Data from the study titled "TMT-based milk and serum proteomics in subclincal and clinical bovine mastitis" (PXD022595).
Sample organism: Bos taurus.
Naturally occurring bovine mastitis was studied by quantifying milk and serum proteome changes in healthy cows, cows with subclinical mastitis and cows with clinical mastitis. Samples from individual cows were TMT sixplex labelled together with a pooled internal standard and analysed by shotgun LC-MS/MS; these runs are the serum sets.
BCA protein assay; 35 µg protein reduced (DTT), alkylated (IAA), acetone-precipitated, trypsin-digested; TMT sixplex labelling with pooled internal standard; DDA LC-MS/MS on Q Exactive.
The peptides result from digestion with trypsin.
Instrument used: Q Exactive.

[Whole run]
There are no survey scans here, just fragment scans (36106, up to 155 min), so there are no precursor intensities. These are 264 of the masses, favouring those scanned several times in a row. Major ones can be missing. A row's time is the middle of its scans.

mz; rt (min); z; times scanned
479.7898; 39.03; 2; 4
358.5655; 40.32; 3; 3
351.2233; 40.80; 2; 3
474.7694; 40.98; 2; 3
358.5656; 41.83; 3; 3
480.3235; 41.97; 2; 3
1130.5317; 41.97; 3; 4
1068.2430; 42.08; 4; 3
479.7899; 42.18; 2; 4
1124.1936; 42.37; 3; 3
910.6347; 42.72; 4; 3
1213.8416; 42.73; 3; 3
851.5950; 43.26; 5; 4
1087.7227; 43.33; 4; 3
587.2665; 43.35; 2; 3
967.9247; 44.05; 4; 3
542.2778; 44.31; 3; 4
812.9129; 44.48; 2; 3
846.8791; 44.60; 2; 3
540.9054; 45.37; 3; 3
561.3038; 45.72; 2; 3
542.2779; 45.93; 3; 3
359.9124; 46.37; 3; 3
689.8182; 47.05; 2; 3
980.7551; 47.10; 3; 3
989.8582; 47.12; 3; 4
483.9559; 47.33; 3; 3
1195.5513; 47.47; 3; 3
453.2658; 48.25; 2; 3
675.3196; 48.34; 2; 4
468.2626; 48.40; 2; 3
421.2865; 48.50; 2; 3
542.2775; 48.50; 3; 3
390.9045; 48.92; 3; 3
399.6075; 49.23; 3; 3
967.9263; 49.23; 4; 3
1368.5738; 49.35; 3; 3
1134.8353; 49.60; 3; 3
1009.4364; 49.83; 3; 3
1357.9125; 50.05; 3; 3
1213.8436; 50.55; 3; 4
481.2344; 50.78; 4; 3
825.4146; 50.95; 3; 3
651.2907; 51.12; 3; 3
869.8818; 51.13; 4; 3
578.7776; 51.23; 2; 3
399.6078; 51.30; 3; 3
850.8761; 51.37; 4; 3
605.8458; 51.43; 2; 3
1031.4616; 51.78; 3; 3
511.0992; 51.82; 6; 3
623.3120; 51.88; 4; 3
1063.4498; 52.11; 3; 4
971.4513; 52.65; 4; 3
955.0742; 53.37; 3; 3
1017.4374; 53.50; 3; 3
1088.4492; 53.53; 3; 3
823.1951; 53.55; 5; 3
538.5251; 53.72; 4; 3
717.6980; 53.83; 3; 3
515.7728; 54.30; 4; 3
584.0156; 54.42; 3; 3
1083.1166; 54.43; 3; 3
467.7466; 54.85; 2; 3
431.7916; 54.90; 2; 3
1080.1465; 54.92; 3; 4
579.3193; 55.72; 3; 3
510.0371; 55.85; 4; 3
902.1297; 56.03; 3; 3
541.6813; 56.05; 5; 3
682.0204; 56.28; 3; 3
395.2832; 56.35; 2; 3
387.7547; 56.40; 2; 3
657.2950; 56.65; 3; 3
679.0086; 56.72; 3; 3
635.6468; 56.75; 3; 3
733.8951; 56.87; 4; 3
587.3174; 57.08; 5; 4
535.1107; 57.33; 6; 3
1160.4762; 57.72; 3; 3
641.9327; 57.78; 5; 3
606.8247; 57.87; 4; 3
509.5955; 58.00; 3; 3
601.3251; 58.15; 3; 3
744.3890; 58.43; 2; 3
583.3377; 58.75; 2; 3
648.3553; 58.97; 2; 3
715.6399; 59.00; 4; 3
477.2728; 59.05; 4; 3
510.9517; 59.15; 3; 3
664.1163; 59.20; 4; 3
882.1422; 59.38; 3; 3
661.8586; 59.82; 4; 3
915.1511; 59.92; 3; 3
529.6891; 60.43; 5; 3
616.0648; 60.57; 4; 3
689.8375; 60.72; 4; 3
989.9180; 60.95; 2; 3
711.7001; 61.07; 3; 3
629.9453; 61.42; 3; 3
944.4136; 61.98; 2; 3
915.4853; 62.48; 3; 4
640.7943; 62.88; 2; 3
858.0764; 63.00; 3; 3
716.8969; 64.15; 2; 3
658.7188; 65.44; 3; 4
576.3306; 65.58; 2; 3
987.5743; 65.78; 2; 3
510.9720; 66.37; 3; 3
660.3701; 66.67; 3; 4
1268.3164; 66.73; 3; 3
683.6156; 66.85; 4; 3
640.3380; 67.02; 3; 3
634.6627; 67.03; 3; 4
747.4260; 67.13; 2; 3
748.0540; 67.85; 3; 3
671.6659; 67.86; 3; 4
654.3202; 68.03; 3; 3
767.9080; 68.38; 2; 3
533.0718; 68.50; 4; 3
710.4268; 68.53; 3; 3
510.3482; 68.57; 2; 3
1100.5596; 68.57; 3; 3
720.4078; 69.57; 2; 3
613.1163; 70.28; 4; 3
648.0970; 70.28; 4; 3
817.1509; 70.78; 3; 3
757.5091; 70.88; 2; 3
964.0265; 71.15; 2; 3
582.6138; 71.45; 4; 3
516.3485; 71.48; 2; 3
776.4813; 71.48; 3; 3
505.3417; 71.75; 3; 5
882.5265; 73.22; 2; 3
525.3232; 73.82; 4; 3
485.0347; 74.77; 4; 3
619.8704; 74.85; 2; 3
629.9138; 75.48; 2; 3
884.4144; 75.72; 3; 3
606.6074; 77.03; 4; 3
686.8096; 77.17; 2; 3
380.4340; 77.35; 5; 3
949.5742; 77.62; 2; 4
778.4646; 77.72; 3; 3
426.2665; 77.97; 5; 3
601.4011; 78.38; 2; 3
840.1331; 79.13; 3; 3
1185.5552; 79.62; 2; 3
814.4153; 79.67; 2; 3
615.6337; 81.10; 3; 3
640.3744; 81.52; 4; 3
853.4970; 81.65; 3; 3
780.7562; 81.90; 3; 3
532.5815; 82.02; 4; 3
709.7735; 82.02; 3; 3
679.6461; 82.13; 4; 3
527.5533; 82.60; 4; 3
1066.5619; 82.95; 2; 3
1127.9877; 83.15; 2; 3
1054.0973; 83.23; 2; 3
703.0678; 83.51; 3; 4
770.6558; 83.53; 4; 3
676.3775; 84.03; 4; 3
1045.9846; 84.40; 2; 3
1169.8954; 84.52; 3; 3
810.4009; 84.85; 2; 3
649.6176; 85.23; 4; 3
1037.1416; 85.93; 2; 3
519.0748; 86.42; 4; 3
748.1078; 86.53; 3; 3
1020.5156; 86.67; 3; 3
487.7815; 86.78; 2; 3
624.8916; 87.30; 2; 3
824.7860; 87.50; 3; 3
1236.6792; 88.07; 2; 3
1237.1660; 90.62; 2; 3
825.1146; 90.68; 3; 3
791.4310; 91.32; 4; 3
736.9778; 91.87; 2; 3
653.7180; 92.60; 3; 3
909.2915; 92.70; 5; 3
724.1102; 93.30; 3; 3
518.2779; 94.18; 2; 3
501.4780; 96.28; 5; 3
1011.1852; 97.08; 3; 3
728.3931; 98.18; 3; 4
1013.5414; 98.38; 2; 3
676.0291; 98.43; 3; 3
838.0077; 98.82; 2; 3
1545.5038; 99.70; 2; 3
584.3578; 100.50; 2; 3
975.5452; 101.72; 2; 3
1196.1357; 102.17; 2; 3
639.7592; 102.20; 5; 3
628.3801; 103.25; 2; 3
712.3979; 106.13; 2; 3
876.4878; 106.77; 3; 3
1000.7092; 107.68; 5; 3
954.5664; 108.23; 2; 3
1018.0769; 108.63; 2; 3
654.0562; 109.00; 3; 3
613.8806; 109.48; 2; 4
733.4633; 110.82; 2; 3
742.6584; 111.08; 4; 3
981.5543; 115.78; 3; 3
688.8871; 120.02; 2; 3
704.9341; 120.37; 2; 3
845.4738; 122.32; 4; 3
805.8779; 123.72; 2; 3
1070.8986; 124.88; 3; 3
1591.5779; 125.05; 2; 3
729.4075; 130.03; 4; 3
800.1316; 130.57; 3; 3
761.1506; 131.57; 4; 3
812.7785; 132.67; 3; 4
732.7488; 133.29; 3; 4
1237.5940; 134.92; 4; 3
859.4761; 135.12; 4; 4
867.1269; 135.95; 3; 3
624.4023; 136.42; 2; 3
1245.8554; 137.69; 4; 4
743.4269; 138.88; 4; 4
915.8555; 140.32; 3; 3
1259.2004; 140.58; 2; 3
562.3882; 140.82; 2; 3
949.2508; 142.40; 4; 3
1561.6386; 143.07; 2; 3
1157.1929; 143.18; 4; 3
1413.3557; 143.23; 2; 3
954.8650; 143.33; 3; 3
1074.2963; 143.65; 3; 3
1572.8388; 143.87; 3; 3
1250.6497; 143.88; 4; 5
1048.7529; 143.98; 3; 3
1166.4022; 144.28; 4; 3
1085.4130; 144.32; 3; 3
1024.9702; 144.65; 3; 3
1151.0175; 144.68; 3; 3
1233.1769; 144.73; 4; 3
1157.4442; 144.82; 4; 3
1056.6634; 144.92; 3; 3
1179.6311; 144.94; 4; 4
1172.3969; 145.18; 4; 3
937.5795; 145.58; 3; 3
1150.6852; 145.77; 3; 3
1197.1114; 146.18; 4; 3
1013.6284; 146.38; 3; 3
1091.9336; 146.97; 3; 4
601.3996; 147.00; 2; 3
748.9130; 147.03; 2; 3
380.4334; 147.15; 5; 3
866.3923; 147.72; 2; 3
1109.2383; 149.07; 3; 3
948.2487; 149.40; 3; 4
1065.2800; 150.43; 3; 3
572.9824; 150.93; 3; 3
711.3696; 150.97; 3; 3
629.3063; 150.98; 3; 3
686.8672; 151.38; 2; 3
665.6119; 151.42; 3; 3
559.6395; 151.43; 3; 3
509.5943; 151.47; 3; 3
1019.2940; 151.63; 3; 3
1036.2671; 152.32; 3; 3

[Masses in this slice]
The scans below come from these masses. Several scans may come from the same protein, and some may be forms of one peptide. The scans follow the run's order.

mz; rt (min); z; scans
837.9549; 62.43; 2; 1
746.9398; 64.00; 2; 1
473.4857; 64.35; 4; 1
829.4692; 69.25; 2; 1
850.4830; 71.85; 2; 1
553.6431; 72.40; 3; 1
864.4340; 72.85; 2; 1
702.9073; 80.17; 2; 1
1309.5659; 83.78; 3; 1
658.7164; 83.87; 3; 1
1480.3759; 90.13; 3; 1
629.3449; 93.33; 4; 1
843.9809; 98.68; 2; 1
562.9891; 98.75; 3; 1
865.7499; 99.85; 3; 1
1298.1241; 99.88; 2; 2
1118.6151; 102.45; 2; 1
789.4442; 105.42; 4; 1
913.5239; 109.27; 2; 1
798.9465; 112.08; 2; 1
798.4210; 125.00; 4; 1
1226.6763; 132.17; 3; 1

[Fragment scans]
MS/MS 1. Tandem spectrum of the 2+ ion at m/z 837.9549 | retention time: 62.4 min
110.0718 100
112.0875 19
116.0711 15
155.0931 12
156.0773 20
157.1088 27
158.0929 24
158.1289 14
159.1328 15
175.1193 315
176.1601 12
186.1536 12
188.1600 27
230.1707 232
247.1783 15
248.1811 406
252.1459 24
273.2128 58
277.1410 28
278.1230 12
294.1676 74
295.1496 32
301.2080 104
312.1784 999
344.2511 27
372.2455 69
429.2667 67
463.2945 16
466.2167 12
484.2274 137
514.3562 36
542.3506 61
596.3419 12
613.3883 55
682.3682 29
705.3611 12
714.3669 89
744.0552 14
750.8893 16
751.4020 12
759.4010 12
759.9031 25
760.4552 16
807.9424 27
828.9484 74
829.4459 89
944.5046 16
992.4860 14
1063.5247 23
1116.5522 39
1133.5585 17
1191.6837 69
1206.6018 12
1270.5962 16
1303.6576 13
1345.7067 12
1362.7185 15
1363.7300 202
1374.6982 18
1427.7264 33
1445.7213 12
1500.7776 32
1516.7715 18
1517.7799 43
Call: not identified

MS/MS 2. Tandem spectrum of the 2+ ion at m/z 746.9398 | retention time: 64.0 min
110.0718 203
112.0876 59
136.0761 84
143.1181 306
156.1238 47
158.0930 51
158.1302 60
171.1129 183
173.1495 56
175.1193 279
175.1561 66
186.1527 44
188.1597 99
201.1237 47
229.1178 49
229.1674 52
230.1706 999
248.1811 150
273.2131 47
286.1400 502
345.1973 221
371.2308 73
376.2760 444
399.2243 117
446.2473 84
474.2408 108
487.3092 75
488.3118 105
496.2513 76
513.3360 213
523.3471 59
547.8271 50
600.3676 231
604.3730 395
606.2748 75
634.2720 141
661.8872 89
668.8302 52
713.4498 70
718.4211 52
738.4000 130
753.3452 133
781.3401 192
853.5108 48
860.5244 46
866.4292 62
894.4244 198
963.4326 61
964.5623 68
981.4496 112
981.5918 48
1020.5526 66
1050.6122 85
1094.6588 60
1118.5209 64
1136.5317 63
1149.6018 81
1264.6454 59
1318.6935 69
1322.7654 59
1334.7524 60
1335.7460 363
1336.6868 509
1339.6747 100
Call: AVDLIQK[TMT6plex]GYTR - 0.99
Assignments:
112.0876 → imm(R-17)
136.0761 → imm(Y)
143.1181 → a2
158.0930 → y1-17
171.1129 → b2
175.1193 → y1
230.1706 → tag ion
286.1400 → b3
371.2308 → a4
399.2243 → b4
496.2513 → y4
547.8271 → y7^2
604.3730 → y8^2
661.8872 → y9^2
853.5108 → y5
1094.6588 → y7
1322.7654 → y9

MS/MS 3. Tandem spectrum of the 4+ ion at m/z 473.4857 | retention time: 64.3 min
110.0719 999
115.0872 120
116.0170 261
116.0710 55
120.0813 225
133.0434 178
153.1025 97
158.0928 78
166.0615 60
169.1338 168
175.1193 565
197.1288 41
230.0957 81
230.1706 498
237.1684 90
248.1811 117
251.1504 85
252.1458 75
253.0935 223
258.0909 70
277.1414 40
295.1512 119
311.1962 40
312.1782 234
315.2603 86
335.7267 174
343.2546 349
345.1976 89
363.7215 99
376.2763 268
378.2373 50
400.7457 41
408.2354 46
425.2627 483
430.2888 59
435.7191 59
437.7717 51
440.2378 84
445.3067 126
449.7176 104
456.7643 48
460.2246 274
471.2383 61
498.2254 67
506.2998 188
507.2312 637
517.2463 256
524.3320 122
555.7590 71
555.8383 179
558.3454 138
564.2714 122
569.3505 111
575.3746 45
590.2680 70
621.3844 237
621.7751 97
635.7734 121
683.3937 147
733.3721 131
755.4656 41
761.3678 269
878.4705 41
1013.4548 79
Call: [TMT6plex]-DDGPFHDPC[Carbamidomethyl]PVIHR - 0.99
Assignments:
110.0719 → imm(H)
120.0813 → imm(F)
133.0434 → imm(C(cam))
158.0928 → y1-17
169.1338 → int PV-28
175.1193 → y1
197.1288 → int PV
230.0957 → int PC[Carbamidomethyl]-28
230.1706 → tag ion
251.1504 → int IH
253.0935 → int HD
258.0909 → int PC[Carbamidomethyl]
295.1512 → y2-17
311.1962 → y5^2
312.1782 → y2
345.1976 → b1
408.2354 → y3-17
425.2627 → y3
449.7176 → b6^2
460.2246 → b2
498.2254 → b7-18^2
507.2312 → b7^2
517.2463 → b3
524.3320 → y4
555.7590 → b8^2
621.3844 → y5
635.7734 → b9^2
733.3721 → a5
761.3678 → b5
878.4705 → y7
1013.4548 → b7

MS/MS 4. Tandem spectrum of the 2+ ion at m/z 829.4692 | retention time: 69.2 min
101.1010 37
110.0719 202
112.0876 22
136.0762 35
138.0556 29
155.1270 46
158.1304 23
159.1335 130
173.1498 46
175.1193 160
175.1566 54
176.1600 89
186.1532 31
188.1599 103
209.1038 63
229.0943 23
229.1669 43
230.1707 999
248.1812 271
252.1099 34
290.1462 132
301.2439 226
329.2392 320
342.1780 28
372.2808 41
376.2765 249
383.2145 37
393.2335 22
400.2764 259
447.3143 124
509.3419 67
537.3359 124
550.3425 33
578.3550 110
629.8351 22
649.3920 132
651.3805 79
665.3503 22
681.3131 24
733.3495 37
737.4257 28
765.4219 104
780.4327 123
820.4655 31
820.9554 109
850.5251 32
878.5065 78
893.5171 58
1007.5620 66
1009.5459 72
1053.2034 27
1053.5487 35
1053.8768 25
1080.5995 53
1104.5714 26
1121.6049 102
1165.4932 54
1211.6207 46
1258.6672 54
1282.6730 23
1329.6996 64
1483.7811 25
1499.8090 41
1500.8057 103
Call: [TMT6plex]-VAHNNLMAMAK[TMT6plex] - 0.99
Assignments:
110.0719 → imm(H)
209.1038 → int AH
229.0943 → int NN
230.1707 → tag ion
252.1099 → int HN
301.2439 → a1
329.2392 → b1
342.1780 → int NNL
372.2808 → a2
376.2765 → y1
383.2145 → b5^2
400.2764 → b2
447.3143 → y2
509.3419 → a3
537.3359 → b3
578.3550 → y3
629.8351 → y9^2
649.3920 → y4
651.3805 → b4
665.3503 → y10^2
737.4257 → a5
765.4219 → b5
780.4327 → y5
820.4655 → precursor-18^2
820.9554 → precursor-17^2
878.5065 → b6
893.5171 → y6
1007.5620 → y7
1009.5459 → b7
1104.5714 → y8-17
1121.6049 → y8
1211.6207 → b9
1258.6672 → y9
1282.6730 → b10
1329.6996 → y10

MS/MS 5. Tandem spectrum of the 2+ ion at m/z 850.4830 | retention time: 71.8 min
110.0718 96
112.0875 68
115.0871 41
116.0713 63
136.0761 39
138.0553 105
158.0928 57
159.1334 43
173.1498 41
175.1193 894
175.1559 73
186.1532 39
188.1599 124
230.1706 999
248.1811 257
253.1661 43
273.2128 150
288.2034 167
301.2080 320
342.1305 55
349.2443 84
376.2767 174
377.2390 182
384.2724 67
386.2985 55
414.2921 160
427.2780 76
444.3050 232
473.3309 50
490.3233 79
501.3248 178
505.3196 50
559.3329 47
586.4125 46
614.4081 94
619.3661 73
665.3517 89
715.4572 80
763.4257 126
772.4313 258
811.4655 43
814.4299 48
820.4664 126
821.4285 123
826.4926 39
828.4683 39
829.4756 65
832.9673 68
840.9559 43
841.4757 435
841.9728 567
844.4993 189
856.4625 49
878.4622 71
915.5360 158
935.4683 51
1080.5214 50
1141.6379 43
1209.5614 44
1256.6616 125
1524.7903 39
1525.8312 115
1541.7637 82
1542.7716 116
Call: [TMT6plex]-ALSLTEAPEDLRR - 0.99
Assignments:
112.0875 → imm(R-17)
158.0928 → y1-17
175.1193 → y1
230.1706 → tag ion
273.2128 → a1
301.2080 → b1
342.1305 → int PED
386.2985 → a2
414.2921 → b2
427.2780 → y3-17
444.3050 → y3
473.3309 → a3
501.3248 → b3
559.3329 → y4
586.4125 → a4
614.4081 → b4
715.4572 → b5
763.4257 → b12^2
826.4926 → b6-18
841.4757 → precursor-18^2
841.9728 → precursor-17^2
844.4993 → b6
856.4625 → y7
915.5360 → b7
1141.6379 → b9
1256.6616 → b10

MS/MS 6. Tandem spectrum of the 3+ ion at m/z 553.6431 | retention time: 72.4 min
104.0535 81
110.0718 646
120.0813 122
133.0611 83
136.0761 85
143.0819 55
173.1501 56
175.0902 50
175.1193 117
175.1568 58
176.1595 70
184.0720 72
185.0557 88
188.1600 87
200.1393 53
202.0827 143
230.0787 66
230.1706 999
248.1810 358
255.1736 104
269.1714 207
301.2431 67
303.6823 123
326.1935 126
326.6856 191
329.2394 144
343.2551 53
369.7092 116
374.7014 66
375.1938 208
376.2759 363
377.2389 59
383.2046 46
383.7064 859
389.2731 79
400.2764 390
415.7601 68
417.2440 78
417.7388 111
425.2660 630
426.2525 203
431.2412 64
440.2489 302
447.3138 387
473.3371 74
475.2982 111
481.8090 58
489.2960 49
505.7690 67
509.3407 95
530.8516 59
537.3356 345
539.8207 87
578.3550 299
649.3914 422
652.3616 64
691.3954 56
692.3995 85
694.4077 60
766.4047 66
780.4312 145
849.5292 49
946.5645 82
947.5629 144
Relative to scan 4, this peptide measures about 0.98 Da heavier. Shared peaks include that scan's b1, b2, b3, y1, y2, y3, y4 and y5. Shifted by that mass, divided by the ion's charge: scan 4's b4 to 652.3616, b5 to 766.4047, b5^2 to 383.7064.
Call: [TMT6plex]-VAHN[Deamidated]NLMAMAK[TMT6plex] - 0.90 or [TMT6plex]-VAHNN[Deamidated]LMAMAK[TMT6plex] - 0.05
These differ only in where the modification sits.
Assignments (top candidate):
104.0535 → imm(M)
110.0718 → imm(H)
202.0827 → int N[Deamidated]N-28
230.0787 → int N[Deamidated]N
230.1706 → tag ion
269.1714 → b3^2
301.2431 → a1
326.6856 → b4^2
329.2394 → b1
374.7014 → b5-18^2
375.1938 → b5-17^2
376.2759 → y1
383.7064 → b5^2
400.2764 → b2
431.2412 → b6-18^2
440.2489 → b6^2
447.3138 → y2
505.7690 → b7^2
509.3407 → a3
537.3356 → b3
578.3550 → y3
649.3914 → y4
652.3616 → b4
766.4047 → b5
780.4312 → y5

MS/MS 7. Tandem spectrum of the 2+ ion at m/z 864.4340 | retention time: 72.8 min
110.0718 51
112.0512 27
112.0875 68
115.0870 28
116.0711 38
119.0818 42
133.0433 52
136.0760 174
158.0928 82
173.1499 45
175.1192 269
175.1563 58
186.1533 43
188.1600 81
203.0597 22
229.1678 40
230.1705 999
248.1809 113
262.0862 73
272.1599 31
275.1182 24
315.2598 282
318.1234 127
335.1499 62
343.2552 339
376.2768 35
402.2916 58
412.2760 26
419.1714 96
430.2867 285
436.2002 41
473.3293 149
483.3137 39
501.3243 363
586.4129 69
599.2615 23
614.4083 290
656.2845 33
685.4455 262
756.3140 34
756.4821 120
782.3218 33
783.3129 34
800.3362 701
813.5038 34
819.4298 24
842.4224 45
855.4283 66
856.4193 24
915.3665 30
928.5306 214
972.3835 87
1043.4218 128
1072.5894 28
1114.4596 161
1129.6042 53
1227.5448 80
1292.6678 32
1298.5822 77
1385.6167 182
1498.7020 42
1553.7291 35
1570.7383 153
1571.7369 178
Call: [TMT6plex]-LSALAAGDGSGYTC[Carbamidomethyl]R - 0.99
Assignments:
112.0875 → imm(R-17)
133.0433 → imm(C(cam))
136.0760 → imm(Y)
158.0928 → y1-17
175.1192 → y1
230.1705 → tag ion
262.0862 → int TC[Carbamidomethyl]
272.1599 → int SAL
315.2598 → a1
318.1234 → y2-17
335.1499 → y2
343.2552 → b1
402.2916 → a2
412.2760 → b2-18
419.1714 → y3-17
430.2867 → b2
436.2002 → y3
473.3293 → a3
483.3137 → b3-18
501.3243 → b3
586.4129 → a4
599.2615 → y4
614.4083 → b4
656.2845 → y5
685.4455 → b5
756.4821 → b6
782.3218 → y7-18
783.3129 → y7-17
800.3362 → y7
813.5038 → b7
855.4283 → precursor-18^2
915.3665 → y8
928.5306 → b8
972.3835 → y9
1043.4218 → y10
1072.5894 → b10
1114.4596 → y11
1129.6042 → b11
1227.5448 → y12
1292.6678 → b12
1298.5822 → y13
1385.6167 → y14

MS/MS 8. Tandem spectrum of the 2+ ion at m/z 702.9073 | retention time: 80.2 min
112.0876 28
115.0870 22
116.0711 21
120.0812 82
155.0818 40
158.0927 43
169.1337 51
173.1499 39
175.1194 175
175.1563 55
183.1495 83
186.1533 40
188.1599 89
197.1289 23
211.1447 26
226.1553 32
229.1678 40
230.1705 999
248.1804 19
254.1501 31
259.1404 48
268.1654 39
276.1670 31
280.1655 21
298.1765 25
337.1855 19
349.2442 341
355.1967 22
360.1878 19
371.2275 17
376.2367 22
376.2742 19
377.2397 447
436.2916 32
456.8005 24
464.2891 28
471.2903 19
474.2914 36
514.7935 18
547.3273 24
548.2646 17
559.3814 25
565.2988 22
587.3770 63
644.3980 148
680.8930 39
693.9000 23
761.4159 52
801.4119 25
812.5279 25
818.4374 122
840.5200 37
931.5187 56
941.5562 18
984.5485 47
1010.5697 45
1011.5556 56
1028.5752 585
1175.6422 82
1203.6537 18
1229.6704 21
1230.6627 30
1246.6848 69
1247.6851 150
Call: [TMT6plex]-FPLGPVTSTTR - 0.99
Assignments:
112.0876 → imm(R-17)
120.0812 → imm(F)
155.0818 → int GP
158.0927 → y1-17
169.1337 → int PV-28
175.1194 → y1
183.1495 → int PL-28
197.1289 → int PV
211.1447 → int PL
230.1705 → tag ion
254.1501 → int GPV
259.1404 → y2-17
268.1654 → int PLG
276.1670 → y2
280.1655 → int PVT-18
298.1765 → int PVT
349.2442 → a1
355.1967 → int GPVT
360.1878 → y3-17
377.2397 → b1
464.2891 → int PLGPV
474.2914 → b2
514.7935 → y10^2
548.2646 → y5-17
559.3814 → a3
565.2988 → y5
587.3770 → b3
644.3980 → b4
693.9000 → precursor-18^2
761.4159 → y7
801.4119 → y8-17
812.5279 → a6
818.4374 → y8
840.5200 → b6
931.5187 → y9
1011.5556 → y10-17
1028.5752 → y10

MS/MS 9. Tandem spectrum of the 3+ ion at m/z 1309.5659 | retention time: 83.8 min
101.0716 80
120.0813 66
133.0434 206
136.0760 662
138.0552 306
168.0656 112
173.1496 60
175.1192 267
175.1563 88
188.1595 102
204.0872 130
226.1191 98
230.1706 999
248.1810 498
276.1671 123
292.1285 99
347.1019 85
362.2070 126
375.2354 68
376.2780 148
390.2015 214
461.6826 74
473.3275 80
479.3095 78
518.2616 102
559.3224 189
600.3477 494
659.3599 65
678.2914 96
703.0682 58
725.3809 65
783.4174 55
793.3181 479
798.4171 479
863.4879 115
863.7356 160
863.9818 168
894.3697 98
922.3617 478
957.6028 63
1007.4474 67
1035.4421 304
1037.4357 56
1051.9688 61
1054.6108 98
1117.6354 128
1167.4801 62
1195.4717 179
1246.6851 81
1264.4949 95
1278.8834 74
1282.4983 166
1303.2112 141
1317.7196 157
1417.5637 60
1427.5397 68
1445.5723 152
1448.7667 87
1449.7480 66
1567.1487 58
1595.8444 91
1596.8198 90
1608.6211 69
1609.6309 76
Call: [TMT6plex]-C[Carbamidomethyl]QC[Carbamidomethyl]DELC[Carbamidomethyl]SYYQSC[Carbamidomethyl]C[Carbamidomethyl]ADFMAEC[Carbamidomethyl]K[TMT6plex]PQVTR via the M+2 peak - 0.98
Assignments:
101.0716 → imm(Q)
120.0813 → imm(F)
133.0434 → imm(C(cam))
136.0760 → imm(Y)
175.1192 → y1
226.1191 → int PQ
230.1706 → tag ion
276.1671 → y2
292.1285 → int YQ
347.1019 → int C[Carbamidomethyl]AD
362.2070 → a1
375.2354 → y3
390.2015 → b1
479.3095 → y6^2
518.2616 → b2
559.3224 → y7^2
600.3477 → y5
659.3599 → y9^2
678.2914 → b3
793.3181 → b4
798.4171 → y11^2
894.3697 → a5
922.3617 → b5
957.6028 → y6
1007.4474 → a6
1035.4421 → b6
1117.6354 → y7
1167.4801 → a7
1195.4717 → b7
1246.6851 → y8
1264.4949 → b8-18
1282.4983 → b8
1303.2112 → precursor-17^3
1317.7196 → y9
1445.5723 → b9
1448.7667 → y10
1608.6211 → b10
1609.6309 → b10 isotope

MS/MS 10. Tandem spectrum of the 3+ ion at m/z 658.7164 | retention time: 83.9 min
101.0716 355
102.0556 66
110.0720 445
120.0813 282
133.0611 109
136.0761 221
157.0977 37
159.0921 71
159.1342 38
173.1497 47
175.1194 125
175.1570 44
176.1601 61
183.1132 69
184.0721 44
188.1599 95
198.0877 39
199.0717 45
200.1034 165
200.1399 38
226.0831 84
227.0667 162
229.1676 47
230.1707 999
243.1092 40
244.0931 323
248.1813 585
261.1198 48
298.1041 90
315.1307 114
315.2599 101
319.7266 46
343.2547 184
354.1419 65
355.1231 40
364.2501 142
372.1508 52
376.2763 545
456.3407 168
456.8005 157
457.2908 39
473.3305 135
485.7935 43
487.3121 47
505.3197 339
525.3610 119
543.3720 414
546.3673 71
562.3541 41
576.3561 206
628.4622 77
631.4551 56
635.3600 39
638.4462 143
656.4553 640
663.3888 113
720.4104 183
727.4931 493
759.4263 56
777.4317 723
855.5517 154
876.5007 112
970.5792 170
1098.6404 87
Call: [TMT6plex]-ILSLAQDQVGGSAEK[TMT6plex] - 0.99
Assignments:
101.0716 → imm(Q)
102.0556 → imm(E)
157.0977 → int VG
200.1034 → int AQ
230.1707 → tag ion
244.0931 → int QD
315.1307 → int AQD
315.2599 → a1
343.2547 → b1
372.1508 → int QDQ
376.2763 → y1
456.3407 → b2
487.3121 → y2-18
505.3197 → y2
525.3610 → b3-18
543.3720 → b3
576.3561 → y3
628.4622 → a4
638.4462 → b4-18
656.4553 → b4
663.3888 → y4
720.4104 → y5
727.4931 → b5
759.4263 → y6-18
777.4317 → y6
855.5517 → b6
876.5007 → y7
970.5792 → b7
1098.6404 → b8

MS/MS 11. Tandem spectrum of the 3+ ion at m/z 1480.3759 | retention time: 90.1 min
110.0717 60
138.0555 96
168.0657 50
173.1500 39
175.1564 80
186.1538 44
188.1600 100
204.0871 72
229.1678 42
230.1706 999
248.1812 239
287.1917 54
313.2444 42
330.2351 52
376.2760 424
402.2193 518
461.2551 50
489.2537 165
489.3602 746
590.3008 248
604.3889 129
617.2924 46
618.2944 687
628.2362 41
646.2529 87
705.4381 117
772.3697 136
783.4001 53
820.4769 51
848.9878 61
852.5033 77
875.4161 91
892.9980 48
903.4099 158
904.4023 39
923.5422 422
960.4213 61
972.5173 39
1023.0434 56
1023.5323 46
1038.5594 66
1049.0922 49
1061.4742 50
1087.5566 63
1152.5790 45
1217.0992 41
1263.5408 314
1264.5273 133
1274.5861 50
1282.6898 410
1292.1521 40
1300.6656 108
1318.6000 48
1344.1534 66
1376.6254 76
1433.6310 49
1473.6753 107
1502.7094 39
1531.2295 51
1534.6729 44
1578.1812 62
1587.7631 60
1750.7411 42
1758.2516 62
Call: [TMT6plex]-GDSEPGMGTSDLGTSESPAEEETC[Carbamidomethyl]SGK[TMT6plex]PFDAFTDLK[TMT6plex] via the M+2 peak - 0.99
Assignments:
230.1706 → tag ion
287.1917 → b1
376.2760 → y1
402.2193 → b2
461.2551 → a3
489.2537 → b3
489.3602 → y2
590.3008 → a4
604.3889 → y3
618.2944 → b4
705.4381 → y4
772.3697 → b6
820.4769 → y10^2
848.9878 → y11^2
852.5033 → y5
875.4161 → a7
903.4099 → b7
923.5422 → y6
960.4213 → b8
972.5173 → y13^2
1023.0434 → y14^2
1038.5594 → y7
1061.4742 → b9
1087.5566 → y15^2
1263.5408 → b11
1282.6898 → y9
1292.1521 → y19-17^2
1300.6656 → y19^2
1344.1534 → y20^2
1376.6254 → b12
1433.6310 → b13
1473.6753 → precursor-18^3
1502.7094 → y23^2
1531.2295 → y24^2
1534.6729 → b14
1578.1812 → b27^2
1587.7631 → y25^2
1750.7411 → b16

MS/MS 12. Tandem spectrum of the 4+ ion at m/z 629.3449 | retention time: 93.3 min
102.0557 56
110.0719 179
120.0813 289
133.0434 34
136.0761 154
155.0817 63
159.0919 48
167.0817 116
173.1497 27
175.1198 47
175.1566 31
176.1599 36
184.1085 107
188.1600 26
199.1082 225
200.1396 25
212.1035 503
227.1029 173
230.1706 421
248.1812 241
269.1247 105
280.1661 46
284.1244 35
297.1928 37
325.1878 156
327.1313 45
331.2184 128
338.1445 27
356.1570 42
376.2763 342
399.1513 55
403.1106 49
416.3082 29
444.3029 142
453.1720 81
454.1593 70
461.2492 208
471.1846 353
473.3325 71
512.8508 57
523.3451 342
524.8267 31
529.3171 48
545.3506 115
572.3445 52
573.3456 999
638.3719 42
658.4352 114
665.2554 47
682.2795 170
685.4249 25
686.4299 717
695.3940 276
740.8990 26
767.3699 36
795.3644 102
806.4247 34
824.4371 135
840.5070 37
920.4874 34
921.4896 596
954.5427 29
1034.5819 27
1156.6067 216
Call: [TMT6plex]-TLEIPGNSDPNIIPEGDFK[TMT6plex] - 0.99
Assignments:
102.0557 → imm(E)
120.0813 → imm(F)
155.0817 → int PG
184.1085 → int PN-28
199.1082 → int PE-28
212.1035 → int PN
227.1029 → int PE
230.1706 → tag ion
269.1247 → int PGN
284.1244 → int PEG
325.1878 → int PNI
327.1313 → int DPN
331.2184 → b1
356.1570 → int PGNS
376.2763 → y1
399.1513 → int PEGD
416.3082 → a2
444.3029 → b2
461.2492 → y6^2
471.1846 → int PGNSD
523.3451 → y2
545.3506 → a3
573.3456 → b3
638.3719 → y3
658.4352 → a4
686.4299 → b4
695.3940 → y4
806.4247 → y5-18
824.4371 → y5
840.5070 → b6
921.4896 → y6
954.5427 → b7
1034.5819 → y7
1156.6067 → b9

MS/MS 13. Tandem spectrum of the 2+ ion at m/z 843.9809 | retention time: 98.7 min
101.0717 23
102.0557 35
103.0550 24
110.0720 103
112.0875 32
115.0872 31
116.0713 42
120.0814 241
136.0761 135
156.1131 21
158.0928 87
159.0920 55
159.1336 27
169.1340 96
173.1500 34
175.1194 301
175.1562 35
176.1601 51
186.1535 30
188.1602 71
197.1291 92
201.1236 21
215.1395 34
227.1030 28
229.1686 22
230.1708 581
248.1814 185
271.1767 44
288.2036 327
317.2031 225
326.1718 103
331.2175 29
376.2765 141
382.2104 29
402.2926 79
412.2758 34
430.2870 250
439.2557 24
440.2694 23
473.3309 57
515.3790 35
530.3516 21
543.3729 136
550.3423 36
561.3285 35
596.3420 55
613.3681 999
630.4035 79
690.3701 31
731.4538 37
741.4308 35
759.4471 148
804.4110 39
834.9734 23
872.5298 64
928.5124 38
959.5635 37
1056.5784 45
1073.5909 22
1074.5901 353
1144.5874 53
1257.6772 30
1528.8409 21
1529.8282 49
Call: [TMT6plex]-SLLSELSDPVELR - 0.99
Assignments:
102.0557 → imm(E)
112.0875 → imm(R-17)
158.0928 → y1-17
169.1340 → int PV-28
175.1194 → y1
197.1291 → int PV
201.1236 → int LS
230.1708 → tag ion
271.1767 → y2-17
288.2036 → y2
317.2031 → b1
326.1718 → int PVE
402.2926 → a2
412.2758 → b2-18
430.2870 → b2
439.2557 → int PVEL
515.3790 → a3
543.3729 → b3
596.3420 → y5-17
613.3681 → y5
630.4035 → b4
731.4538 → a5
741.4308 → b5-18
759.4471 → b5
834.9734 → precursor-18^2
872.5298 → b6
928.5124 → y8
959.5635 → b7
1056.5784 → b8-18
1074.5901 → b8
1144.5874 → y10
1257.6772 → y11

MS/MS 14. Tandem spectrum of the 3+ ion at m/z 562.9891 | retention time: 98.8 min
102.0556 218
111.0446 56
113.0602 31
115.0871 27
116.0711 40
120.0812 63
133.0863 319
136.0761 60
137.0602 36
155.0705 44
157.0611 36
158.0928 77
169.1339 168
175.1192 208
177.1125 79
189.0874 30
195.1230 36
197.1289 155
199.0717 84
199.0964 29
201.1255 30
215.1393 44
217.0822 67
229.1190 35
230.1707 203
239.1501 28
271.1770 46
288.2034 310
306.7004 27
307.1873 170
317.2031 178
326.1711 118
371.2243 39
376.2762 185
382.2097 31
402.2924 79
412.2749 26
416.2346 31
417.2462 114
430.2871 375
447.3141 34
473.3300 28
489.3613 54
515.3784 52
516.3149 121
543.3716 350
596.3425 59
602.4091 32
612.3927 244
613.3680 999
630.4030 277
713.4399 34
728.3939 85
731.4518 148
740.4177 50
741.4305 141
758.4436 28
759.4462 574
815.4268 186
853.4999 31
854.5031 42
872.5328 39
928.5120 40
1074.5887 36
The same neutral mass as scan 13, at another charge and at about the same time. The peaks in common include scan 13's b4, b5, b6, b8, y1, y2, y5 and y8.
Call: [TMT6plex]-SLLSELSDPVELR - 0.99
Assignments:
102.0556 → imm(E)
158.0928 → y1-17
169.1339 → int PV-28
175.1192 → y1
189.0874 → int SE-28
197.1289 → int PV
199.0717 → int SE-18
201.1255 → int LS
217.0822 → int SE
229.1190 → int VE
230.1707 → tag ion
271.1770 → y2-17
288.2034 → y2
307.1873 → y5^2
317.2031 → b1
326.1711 → int PVE
402.2924 → a2
412.2749 → b2-18
417.2462 → y3
430.2871 → b2
515.3784 → a3
516.3149 → y4
543.3716 → b3
596.3425 → y5-17
602.4091 → a4
612.3927 → b4-18
613.3680 → y5
630.4030 → b4
728.3939 → y6
731.4518 → a5
741.4305 → b5-18
759.4462 → b5
815.4268 → y7
872.5328 → b6
928.5120 → y8
1074.5887 → b8

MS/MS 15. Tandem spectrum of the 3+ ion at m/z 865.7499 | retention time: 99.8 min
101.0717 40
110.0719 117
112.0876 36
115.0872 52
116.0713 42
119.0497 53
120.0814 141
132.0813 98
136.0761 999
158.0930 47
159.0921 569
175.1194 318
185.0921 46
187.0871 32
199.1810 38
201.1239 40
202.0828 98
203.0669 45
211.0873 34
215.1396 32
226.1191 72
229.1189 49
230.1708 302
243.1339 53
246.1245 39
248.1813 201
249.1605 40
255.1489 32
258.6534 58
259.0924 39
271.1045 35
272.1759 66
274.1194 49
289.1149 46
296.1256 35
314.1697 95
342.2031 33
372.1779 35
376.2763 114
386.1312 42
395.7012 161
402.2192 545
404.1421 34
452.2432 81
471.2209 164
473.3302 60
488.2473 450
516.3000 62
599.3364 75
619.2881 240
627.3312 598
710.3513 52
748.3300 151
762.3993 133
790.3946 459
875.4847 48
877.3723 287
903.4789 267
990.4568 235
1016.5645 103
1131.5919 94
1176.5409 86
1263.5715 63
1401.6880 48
Call: [TMT6plex]-GDPQYLLDSNSWIEEMPSER - 0.99
Assignments:
101.0717 → imm(Q)
112.0876 → imm(R-17)
136.0761 → imm(Y)
158.0930 → y1-17
159.0921 → imm(W)
175.1194 → y1
185.0921 → int PS
201.1239 → int LD-28
202.0828 → int SN
203.0669 → int DS
215.1396 → int IE-28
226.1191 → int PQ
229.1189 → int LD
230.1708 → tag ion
243.1339 → int IE
246.1245 → int SW-28
259.0924 → int EE
271.1045 → int SNS-18
274.1194 → int SW
289.1149 → int SNS
342.2031 → int LLD
372.1779 → int IEE
402.2192 → b2
404.1421 → int DSNS
471.2209 → y4-17
488.2473 → y4
599.3364 → a4
619.2881 → y5
627.3312 → b4
748.3300 → y6
762.3993 → a5
790.3946 → b5
875.4847 → a6
877.3723 → y7
903.4789 → b6
990.4568 → y8
1016.5645 → b7
1131.5919 → b8
1176.5409 → y9
1263.5715 → y10
1401.6880 → b11-18

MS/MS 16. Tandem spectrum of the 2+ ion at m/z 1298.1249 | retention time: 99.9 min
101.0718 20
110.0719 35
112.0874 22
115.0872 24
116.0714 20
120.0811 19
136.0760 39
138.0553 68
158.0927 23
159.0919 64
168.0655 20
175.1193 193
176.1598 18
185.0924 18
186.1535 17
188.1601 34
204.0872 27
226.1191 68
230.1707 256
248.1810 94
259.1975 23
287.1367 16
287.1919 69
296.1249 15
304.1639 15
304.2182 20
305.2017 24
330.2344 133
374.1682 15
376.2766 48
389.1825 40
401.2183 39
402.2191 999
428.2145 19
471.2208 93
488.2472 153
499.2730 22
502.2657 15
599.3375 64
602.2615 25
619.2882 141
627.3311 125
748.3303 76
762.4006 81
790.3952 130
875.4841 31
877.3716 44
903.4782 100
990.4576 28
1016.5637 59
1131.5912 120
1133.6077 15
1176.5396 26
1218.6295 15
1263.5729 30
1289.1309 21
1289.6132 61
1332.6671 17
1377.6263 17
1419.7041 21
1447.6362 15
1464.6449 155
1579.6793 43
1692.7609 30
The same neutral mass as scan 15, in a different charge state and at about the same time. The peaks in common include scan 15's y1, y4, y5, y6, y7, y8, y9 and y10.
Call: [TMT6plex]-GDPQYLLDSNSWIEEMPSER - 0.99
Assignments:
101.0718 → imm(Q)
112.0874 → imm(R-17)
136.0760 → imm(Y)
158.0927 → y1-17
159.0919 → imm(W)
175.1193 → y1
185.0924 → int PS
226.1191 → int PQ
230.1707 → tag ion
259.1975 → a1
287.1367 → y2-17
287.1919 → b1
304.1639 → y2
374.1682 → y3-17
389.1825 → int PQY
402.2191 → b2
471.2208 → y4-17
488.2472 → y4
499.2730 → b3
502.2657 → int PQYL
599.3375 → a4
602.2615 → y5-17
619.2882 → y5
627.3311 → b4
748.3303 → y6
762.4006 → a5
790.3952 → b5
875.4841 → a6
877.3716 → y7
903.4782 → b6
990.4576 → y8
1016.5637 → b7
1131.5912 → b8
1176.5396 → y9
1218.6295 → b9
1263.5729 → y10
1289.6132 → precursor-17^2
1332.6671 → b10
1419.7041 → b11
1464.6449 → y12
1579.6793 → y13
1692.7609 → y14

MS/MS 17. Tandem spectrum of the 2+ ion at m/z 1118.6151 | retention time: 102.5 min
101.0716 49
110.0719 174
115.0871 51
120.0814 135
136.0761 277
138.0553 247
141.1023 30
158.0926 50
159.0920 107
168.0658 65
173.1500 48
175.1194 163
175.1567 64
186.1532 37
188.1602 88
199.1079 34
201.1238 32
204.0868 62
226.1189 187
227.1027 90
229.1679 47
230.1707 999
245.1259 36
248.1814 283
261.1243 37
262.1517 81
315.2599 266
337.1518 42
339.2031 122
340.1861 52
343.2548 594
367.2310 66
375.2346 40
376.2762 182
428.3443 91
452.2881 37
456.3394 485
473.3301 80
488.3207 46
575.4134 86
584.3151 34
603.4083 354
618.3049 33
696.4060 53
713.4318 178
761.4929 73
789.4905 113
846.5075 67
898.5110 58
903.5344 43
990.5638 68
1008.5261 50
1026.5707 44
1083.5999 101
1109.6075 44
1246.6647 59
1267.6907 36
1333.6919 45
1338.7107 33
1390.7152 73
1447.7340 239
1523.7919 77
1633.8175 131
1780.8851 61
Call: [TMT6plex]-LLFWGGSYGGAGQPQLISR - 0.99
Assignments:
101.0716 → imm(Q)
120.0814 → imm(F)
136.0761 → imm(Y)
158.0926 → y1-17
159.0920 → imm(W)
175.1194 → y1
201.1238 → int IS
226.1189 → int QP
230.1707 → tag ion
245.1259 → y2-17
262.1517 → y2
315.2599 → a1
339.2031 → int PQL
343.2548 → b1
375.2346 → y3
428.3443 → a2
452.2881 → int PQLI
456.3394 → b2
488.3207 → y4
575.4134 → a3
603.4083 → b3
696.4060 → y6-17
713.4318 → y6
761.4929 → a4
789.4905 → b4
846.5075 → b5
898.5110 → y8
903.5344 → b6
990.5638 → b7
1026.5707 → y10
1083.5999 → y11
1109.6075 → precursor-18^2
1246.6647 → y12
1333.6919 → y13
1338.7107 → b11
1390.7152 → y14
1447.7340 → y15
1523.7919 → b13
1633.8175 → y16
1780.8851 → y17

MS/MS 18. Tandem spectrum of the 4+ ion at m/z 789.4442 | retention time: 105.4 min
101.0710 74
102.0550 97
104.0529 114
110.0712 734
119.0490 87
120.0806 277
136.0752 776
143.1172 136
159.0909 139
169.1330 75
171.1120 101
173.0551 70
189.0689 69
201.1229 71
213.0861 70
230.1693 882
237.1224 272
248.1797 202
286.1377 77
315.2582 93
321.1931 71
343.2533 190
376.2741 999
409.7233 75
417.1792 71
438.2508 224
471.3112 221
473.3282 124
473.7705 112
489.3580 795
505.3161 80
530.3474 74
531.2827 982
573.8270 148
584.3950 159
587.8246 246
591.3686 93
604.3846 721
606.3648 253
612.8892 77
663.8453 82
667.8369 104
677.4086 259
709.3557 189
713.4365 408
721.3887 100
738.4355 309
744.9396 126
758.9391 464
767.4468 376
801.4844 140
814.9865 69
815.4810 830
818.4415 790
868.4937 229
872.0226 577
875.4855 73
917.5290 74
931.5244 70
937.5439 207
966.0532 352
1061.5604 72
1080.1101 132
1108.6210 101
Call: [TMT6plex]-LQLEPGK[TMT6plex]EYLIMGLDGATYDLK[TMT6plex] - 0.90
Assignments:
101.0710 → imm(Q)
102.0550 → imm(E)
104.0529 → imm(M)
136.0752 → imm(Y)
143.1172 → int GL-28
171.1120 → int GL
173.0551 → int DG
189.0689 → int MG
230.1693 → tag ion
286.1377 → int GLD
315.2582 → a1
343.2533 → b1
376.2741 → y1
417.1792 → int MGLD
471.3112 → b2
489.3580 → y2
584.3950 → b3
604.3846 → y3
612.8892 → b7^2
677.4086 → b8^2
713.4365 → b4
758.9391 → b9^2
767.4468 → y4
815.4810 → b10^2
868.4937 → y5
872.0226 → b11^2
917.5290 → int PGK[TMT6plex]EYL
937.5439 → b12^2
966.0532 → b13^2
1080.1101 → b15^2
1108.6210 → b16^2

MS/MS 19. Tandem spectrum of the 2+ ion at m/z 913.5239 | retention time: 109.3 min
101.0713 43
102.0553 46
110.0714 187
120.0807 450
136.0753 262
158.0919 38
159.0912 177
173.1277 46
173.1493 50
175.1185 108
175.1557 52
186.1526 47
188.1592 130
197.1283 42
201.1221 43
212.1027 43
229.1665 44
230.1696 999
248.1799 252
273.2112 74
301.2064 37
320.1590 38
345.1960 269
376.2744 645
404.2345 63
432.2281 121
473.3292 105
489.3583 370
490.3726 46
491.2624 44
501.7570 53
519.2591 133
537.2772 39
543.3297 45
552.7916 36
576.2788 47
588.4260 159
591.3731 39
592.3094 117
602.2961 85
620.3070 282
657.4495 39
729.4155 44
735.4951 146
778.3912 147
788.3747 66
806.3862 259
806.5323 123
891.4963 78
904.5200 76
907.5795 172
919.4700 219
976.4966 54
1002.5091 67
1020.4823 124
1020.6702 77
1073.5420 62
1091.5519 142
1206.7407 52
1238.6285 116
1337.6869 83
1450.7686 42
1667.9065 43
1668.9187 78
Call: [TMT6plex]-DSSTWLTAFVLK[TMT6plex] - 0.99
Assignments:
120.0807 → imm(F)
159.0912 → imm(W)
230.1696 → tag ion
320.1590 → int TAF
345.1960 → b1
376.2744 → y1
404.2345 → a2
432.2281 → b2
489.3583 → y2
491.2624 → a3
519.2591 → b3
588.4260 → y3
592.3094 → a4
602.2961 → b4-18
620.3070 → b4
735.4951 → y4
778.3912 → a5
788.3747 → b5-18
806.3862 → b5
806.5323 → y5
904.5200 → precursor-18^2
907.5795 → y6
919.4700 → b6
1002.5091 → b7-18
1020.6702 → y7
1073.5420 → b8-18
1091.5519 → b8
1206.7407 → y8
1238.6285 → b9
1337.6869 → b10
1450.7686 → b11

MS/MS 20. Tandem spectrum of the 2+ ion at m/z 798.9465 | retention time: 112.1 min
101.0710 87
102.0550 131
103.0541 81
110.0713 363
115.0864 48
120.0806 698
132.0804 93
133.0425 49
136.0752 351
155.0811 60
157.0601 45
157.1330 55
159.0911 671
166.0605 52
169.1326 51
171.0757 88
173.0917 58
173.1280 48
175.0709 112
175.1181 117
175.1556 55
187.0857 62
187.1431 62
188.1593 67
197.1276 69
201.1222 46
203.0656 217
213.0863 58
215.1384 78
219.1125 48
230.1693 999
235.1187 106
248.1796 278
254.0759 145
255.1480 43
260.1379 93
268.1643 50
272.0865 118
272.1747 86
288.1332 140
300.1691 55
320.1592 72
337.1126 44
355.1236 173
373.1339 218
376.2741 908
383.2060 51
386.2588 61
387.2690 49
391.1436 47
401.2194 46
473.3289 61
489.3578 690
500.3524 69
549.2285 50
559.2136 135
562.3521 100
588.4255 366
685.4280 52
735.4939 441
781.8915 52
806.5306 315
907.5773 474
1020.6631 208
Relative to scan 19, the neutral mass is about 229.15 Da lighter. The peaks in common include that scan's y1, y2, y3, y4, y5, y6 and y7. Moved by the same mass: that scan's b4 to 391.1436.
Call: DSSTWLTAFVLK[TMT6plex] - 0.99
Assignments:
120.0806 → imm(F)
155.0811 → int TA-18
159.0911 → imm(W)
173.0917 → int TA
175.0709 → a2
187.1431 → int LT-28
197.1276 → int LT-18
203.0656 → b2
215.1384 → int LT
219.1125 → int AF
230.1693 → tag ion
260.1379 → int TW-28
272.0865 → b3-18
272.1747 → int WL-28
288.1332 → int TW
300.1691 → int WL
320.1592 → int TAF
373.1339 → b4-18
376.2741 → y1
383.2060 → int TWL-18
391.1436 → b4
401.2194 → int TWL
489.3578 → y2
559.2136 → b5-18
588.4255 → y3
735.4939 → y4
806.5306 → y5
907.5773 → y6
1020.6631 → y7

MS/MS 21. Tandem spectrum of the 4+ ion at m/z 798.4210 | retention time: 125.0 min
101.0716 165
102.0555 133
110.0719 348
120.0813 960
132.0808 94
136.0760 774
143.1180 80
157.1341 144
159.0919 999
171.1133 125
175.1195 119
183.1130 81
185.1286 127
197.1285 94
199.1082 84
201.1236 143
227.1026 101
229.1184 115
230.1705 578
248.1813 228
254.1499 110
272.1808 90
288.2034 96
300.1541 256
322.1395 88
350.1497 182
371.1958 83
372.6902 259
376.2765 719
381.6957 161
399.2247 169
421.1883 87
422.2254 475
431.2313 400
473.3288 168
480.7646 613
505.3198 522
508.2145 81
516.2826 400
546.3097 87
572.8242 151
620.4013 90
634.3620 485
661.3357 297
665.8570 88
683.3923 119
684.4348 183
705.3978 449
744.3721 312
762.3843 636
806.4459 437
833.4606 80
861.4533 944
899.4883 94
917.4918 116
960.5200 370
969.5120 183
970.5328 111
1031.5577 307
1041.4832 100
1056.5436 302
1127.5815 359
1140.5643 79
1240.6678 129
Call: [TMT6plex]-STQDTVVALDALSAYWIASYTAEEK[TMT6plex] - 0.99
Assignments:
101.0716 → imm(Q)
102.0555 → imm(E)
136.0760 → imm(Y)
143.1180 → int VA-28
157.1341 → int AL-28
159.0919 → imm(W)
171.1133 → int VA
183.1130 → int TV-18
185.1286 → int AL
201.1236 → int TV
229.1184 → int LD
230.1705 → tag ion
300.1541 → int ALD
322.1395 → int SAY
350.1497 → int YW
371.1958 → int ALDA
376.2765 → y1
399.2247 → int VALD
421.1883 → int AYW
505.3198 → y2
546.3097 → b3
634.3620 → y3
661.3357 → b4
705.3978 → y4
744.3721 → b5-18
762.3843 → b5
806.4459 → y5
833.4606 → a6
861.4533 → b6
960.5200 → b7
969.5120 → y6
1031.5577 → b8
1056.5436 → y7
1127.5815 → y8
1240.6678 → y9

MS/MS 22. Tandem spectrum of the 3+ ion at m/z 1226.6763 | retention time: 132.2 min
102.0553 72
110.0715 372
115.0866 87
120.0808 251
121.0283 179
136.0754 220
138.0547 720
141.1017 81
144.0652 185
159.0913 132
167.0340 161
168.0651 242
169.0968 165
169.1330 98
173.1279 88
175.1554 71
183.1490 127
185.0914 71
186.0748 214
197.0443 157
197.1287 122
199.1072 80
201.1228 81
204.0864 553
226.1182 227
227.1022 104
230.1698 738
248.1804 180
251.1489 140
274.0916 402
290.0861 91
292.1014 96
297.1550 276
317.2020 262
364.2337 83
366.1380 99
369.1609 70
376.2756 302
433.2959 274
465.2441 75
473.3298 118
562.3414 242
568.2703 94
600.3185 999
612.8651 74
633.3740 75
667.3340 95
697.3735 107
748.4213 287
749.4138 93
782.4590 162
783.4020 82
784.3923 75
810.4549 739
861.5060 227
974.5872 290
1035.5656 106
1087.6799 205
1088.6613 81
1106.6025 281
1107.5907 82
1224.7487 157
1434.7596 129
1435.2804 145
Call: [TMT6plex]-SPADPIPQAPAMSIETTAYGLLHLLLWEGK[TMT6plex] - 0.90
Assignments:
102.0553 → imm(E)
110.0715 → imm(H)
136.0754 → imm(Y)
141.1017 → int PA-28
159.0913 → imm(W)
169.0968 → int PA
173.1279 → int SI-28
201.1228 → int SI
226.1182 → int PQ
230.1698 → tag ion
251.1489 → int LH
297.1550 → int PQA
317.2020 → b1
364.2337 → int LLH
376.2756 → y1
433.2959 → y2
465.2441 → int PQAPA
562.3414 → y3
600.3185 → b4
612.8651 → y8^2
697.3735 → b5
748.4213 → y4
782.4590 → a6
810.4549 → b6
861.5060 → y5
974.5872 → y6
1035.5656 → b8
1087.6799 → y7
1106.6025 → b9
1224.7487 → y8
1434.7596 → y24^2

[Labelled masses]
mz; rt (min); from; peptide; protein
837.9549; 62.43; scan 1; unknown; -
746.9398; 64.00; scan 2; AVDLIQK[TMT6plex]GYTR; C4
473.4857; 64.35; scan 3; [TMT6plex]-DDGPFHDPC[Carbamidomethyl]PVIHR; C4
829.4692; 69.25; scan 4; [TMT6plex]-VAHNNLMAMAK[TMT6plex]; C4
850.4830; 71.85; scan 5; [TMT6plex]-ALSLTEAPEDLRR; C4
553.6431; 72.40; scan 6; [TMT6plex]-VAHN[Deamidated]NLMAMAK[TMT6plex] (site uncertain); C4
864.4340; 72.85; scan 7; [TMT6plex]-LSALAAGDGSGYTC[Carbamidomethyl]R; A1BG
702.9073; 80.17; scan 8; [TMT6plex]-FPLGPVTSTTR; A1BG
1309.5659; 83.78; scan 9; [TMT6plex]-C[Carbamidomethyl]QC[Carbamidomethyl]DELC[Carbamidomethyl]SYYQSC[Carbamidomethyl]C[Carbamidomethyl]ADFMAEC[Carbamidomethyl]K[TMT6plex]PQVTR via the M+2 peak; VTN
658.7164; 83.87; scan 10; [TMT6plex]-ILSLAQDQVGGSAEK[TMT6plex]; C4
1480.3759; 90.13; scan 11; [TMT6plex]-GDSEPGMGTSDLGTSESPAEEETC[Carbamidomethyl]SGK[TMT6plex]PFDAFTDLK[TMT6plex] via the M+2 peak; VTN
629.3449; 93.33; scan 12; [TMT6plex]-TLEIPGNSDPNIIPEGDFK[TMT6plex]; C4
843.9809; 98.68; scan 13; [TMT6plex]-SLLSELSDPVELR; A1BG
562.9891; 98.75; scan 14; [TMT6plex]-SLLSELSDPVELR; A1BG
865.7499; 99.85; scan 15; [TMT6plex]-GDPQYLLDSNSWIEEMPSER; C4
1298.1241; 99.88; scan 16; [TMT6plex]-GDPQYLLDSNSWIEEMPSER; C4
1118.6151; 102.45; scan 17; [TMT6plex]-LLFWGGSYGGAGQPQLISR; VTN
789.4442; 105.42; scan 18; [TMT6plex]-LQLEPGK[TMT6plex]EYLIMGLDGATYDLK[TMT6plex]; C4
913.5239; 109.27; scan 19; [TMT6plex]-DSSTWLTAFVLK[TMT6plex]; C4
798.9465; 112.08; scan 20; DSSTWLTAFVLK[TMT6plex]; C4
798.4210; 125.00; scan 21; [TMT6plex]-STQDTVVALDALSAYWIASYTAEEK[TMT6plex]; C4
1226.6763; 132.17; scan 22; [TMT6plex]-SPADPIPQAPAMSIETTAYGLLHLLLWEGK[TMT6plex]; C4

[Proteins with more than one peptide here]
- Scans 2, 3, 4, 5, 6, 10, 12, 15, 16, 18, 19, 20, 21 and 22: 11 peptides of Complement C4 (C4, P01030). These scans cover residues 955-973, 1043-1053, 1071-1097, 1111-1124, 1196-1219, 1246-1275, 1298-1322 and 1672-1713 of its 1741 residues.
- Scans 7, 8, 13 and 14: 3 peptides of Alpha-1B-glycoprotein (A1BG, Q2KJF1). These scans cover residues 81-91, 269-283 and 487-499 of its 503 residues.
- Scans 9, 11 and 17: 3 peptides of Vitronectin (VTN, Q3ZBS7). These scans cover residues 38-64, 129-164 and 315-333 of its 476 residues.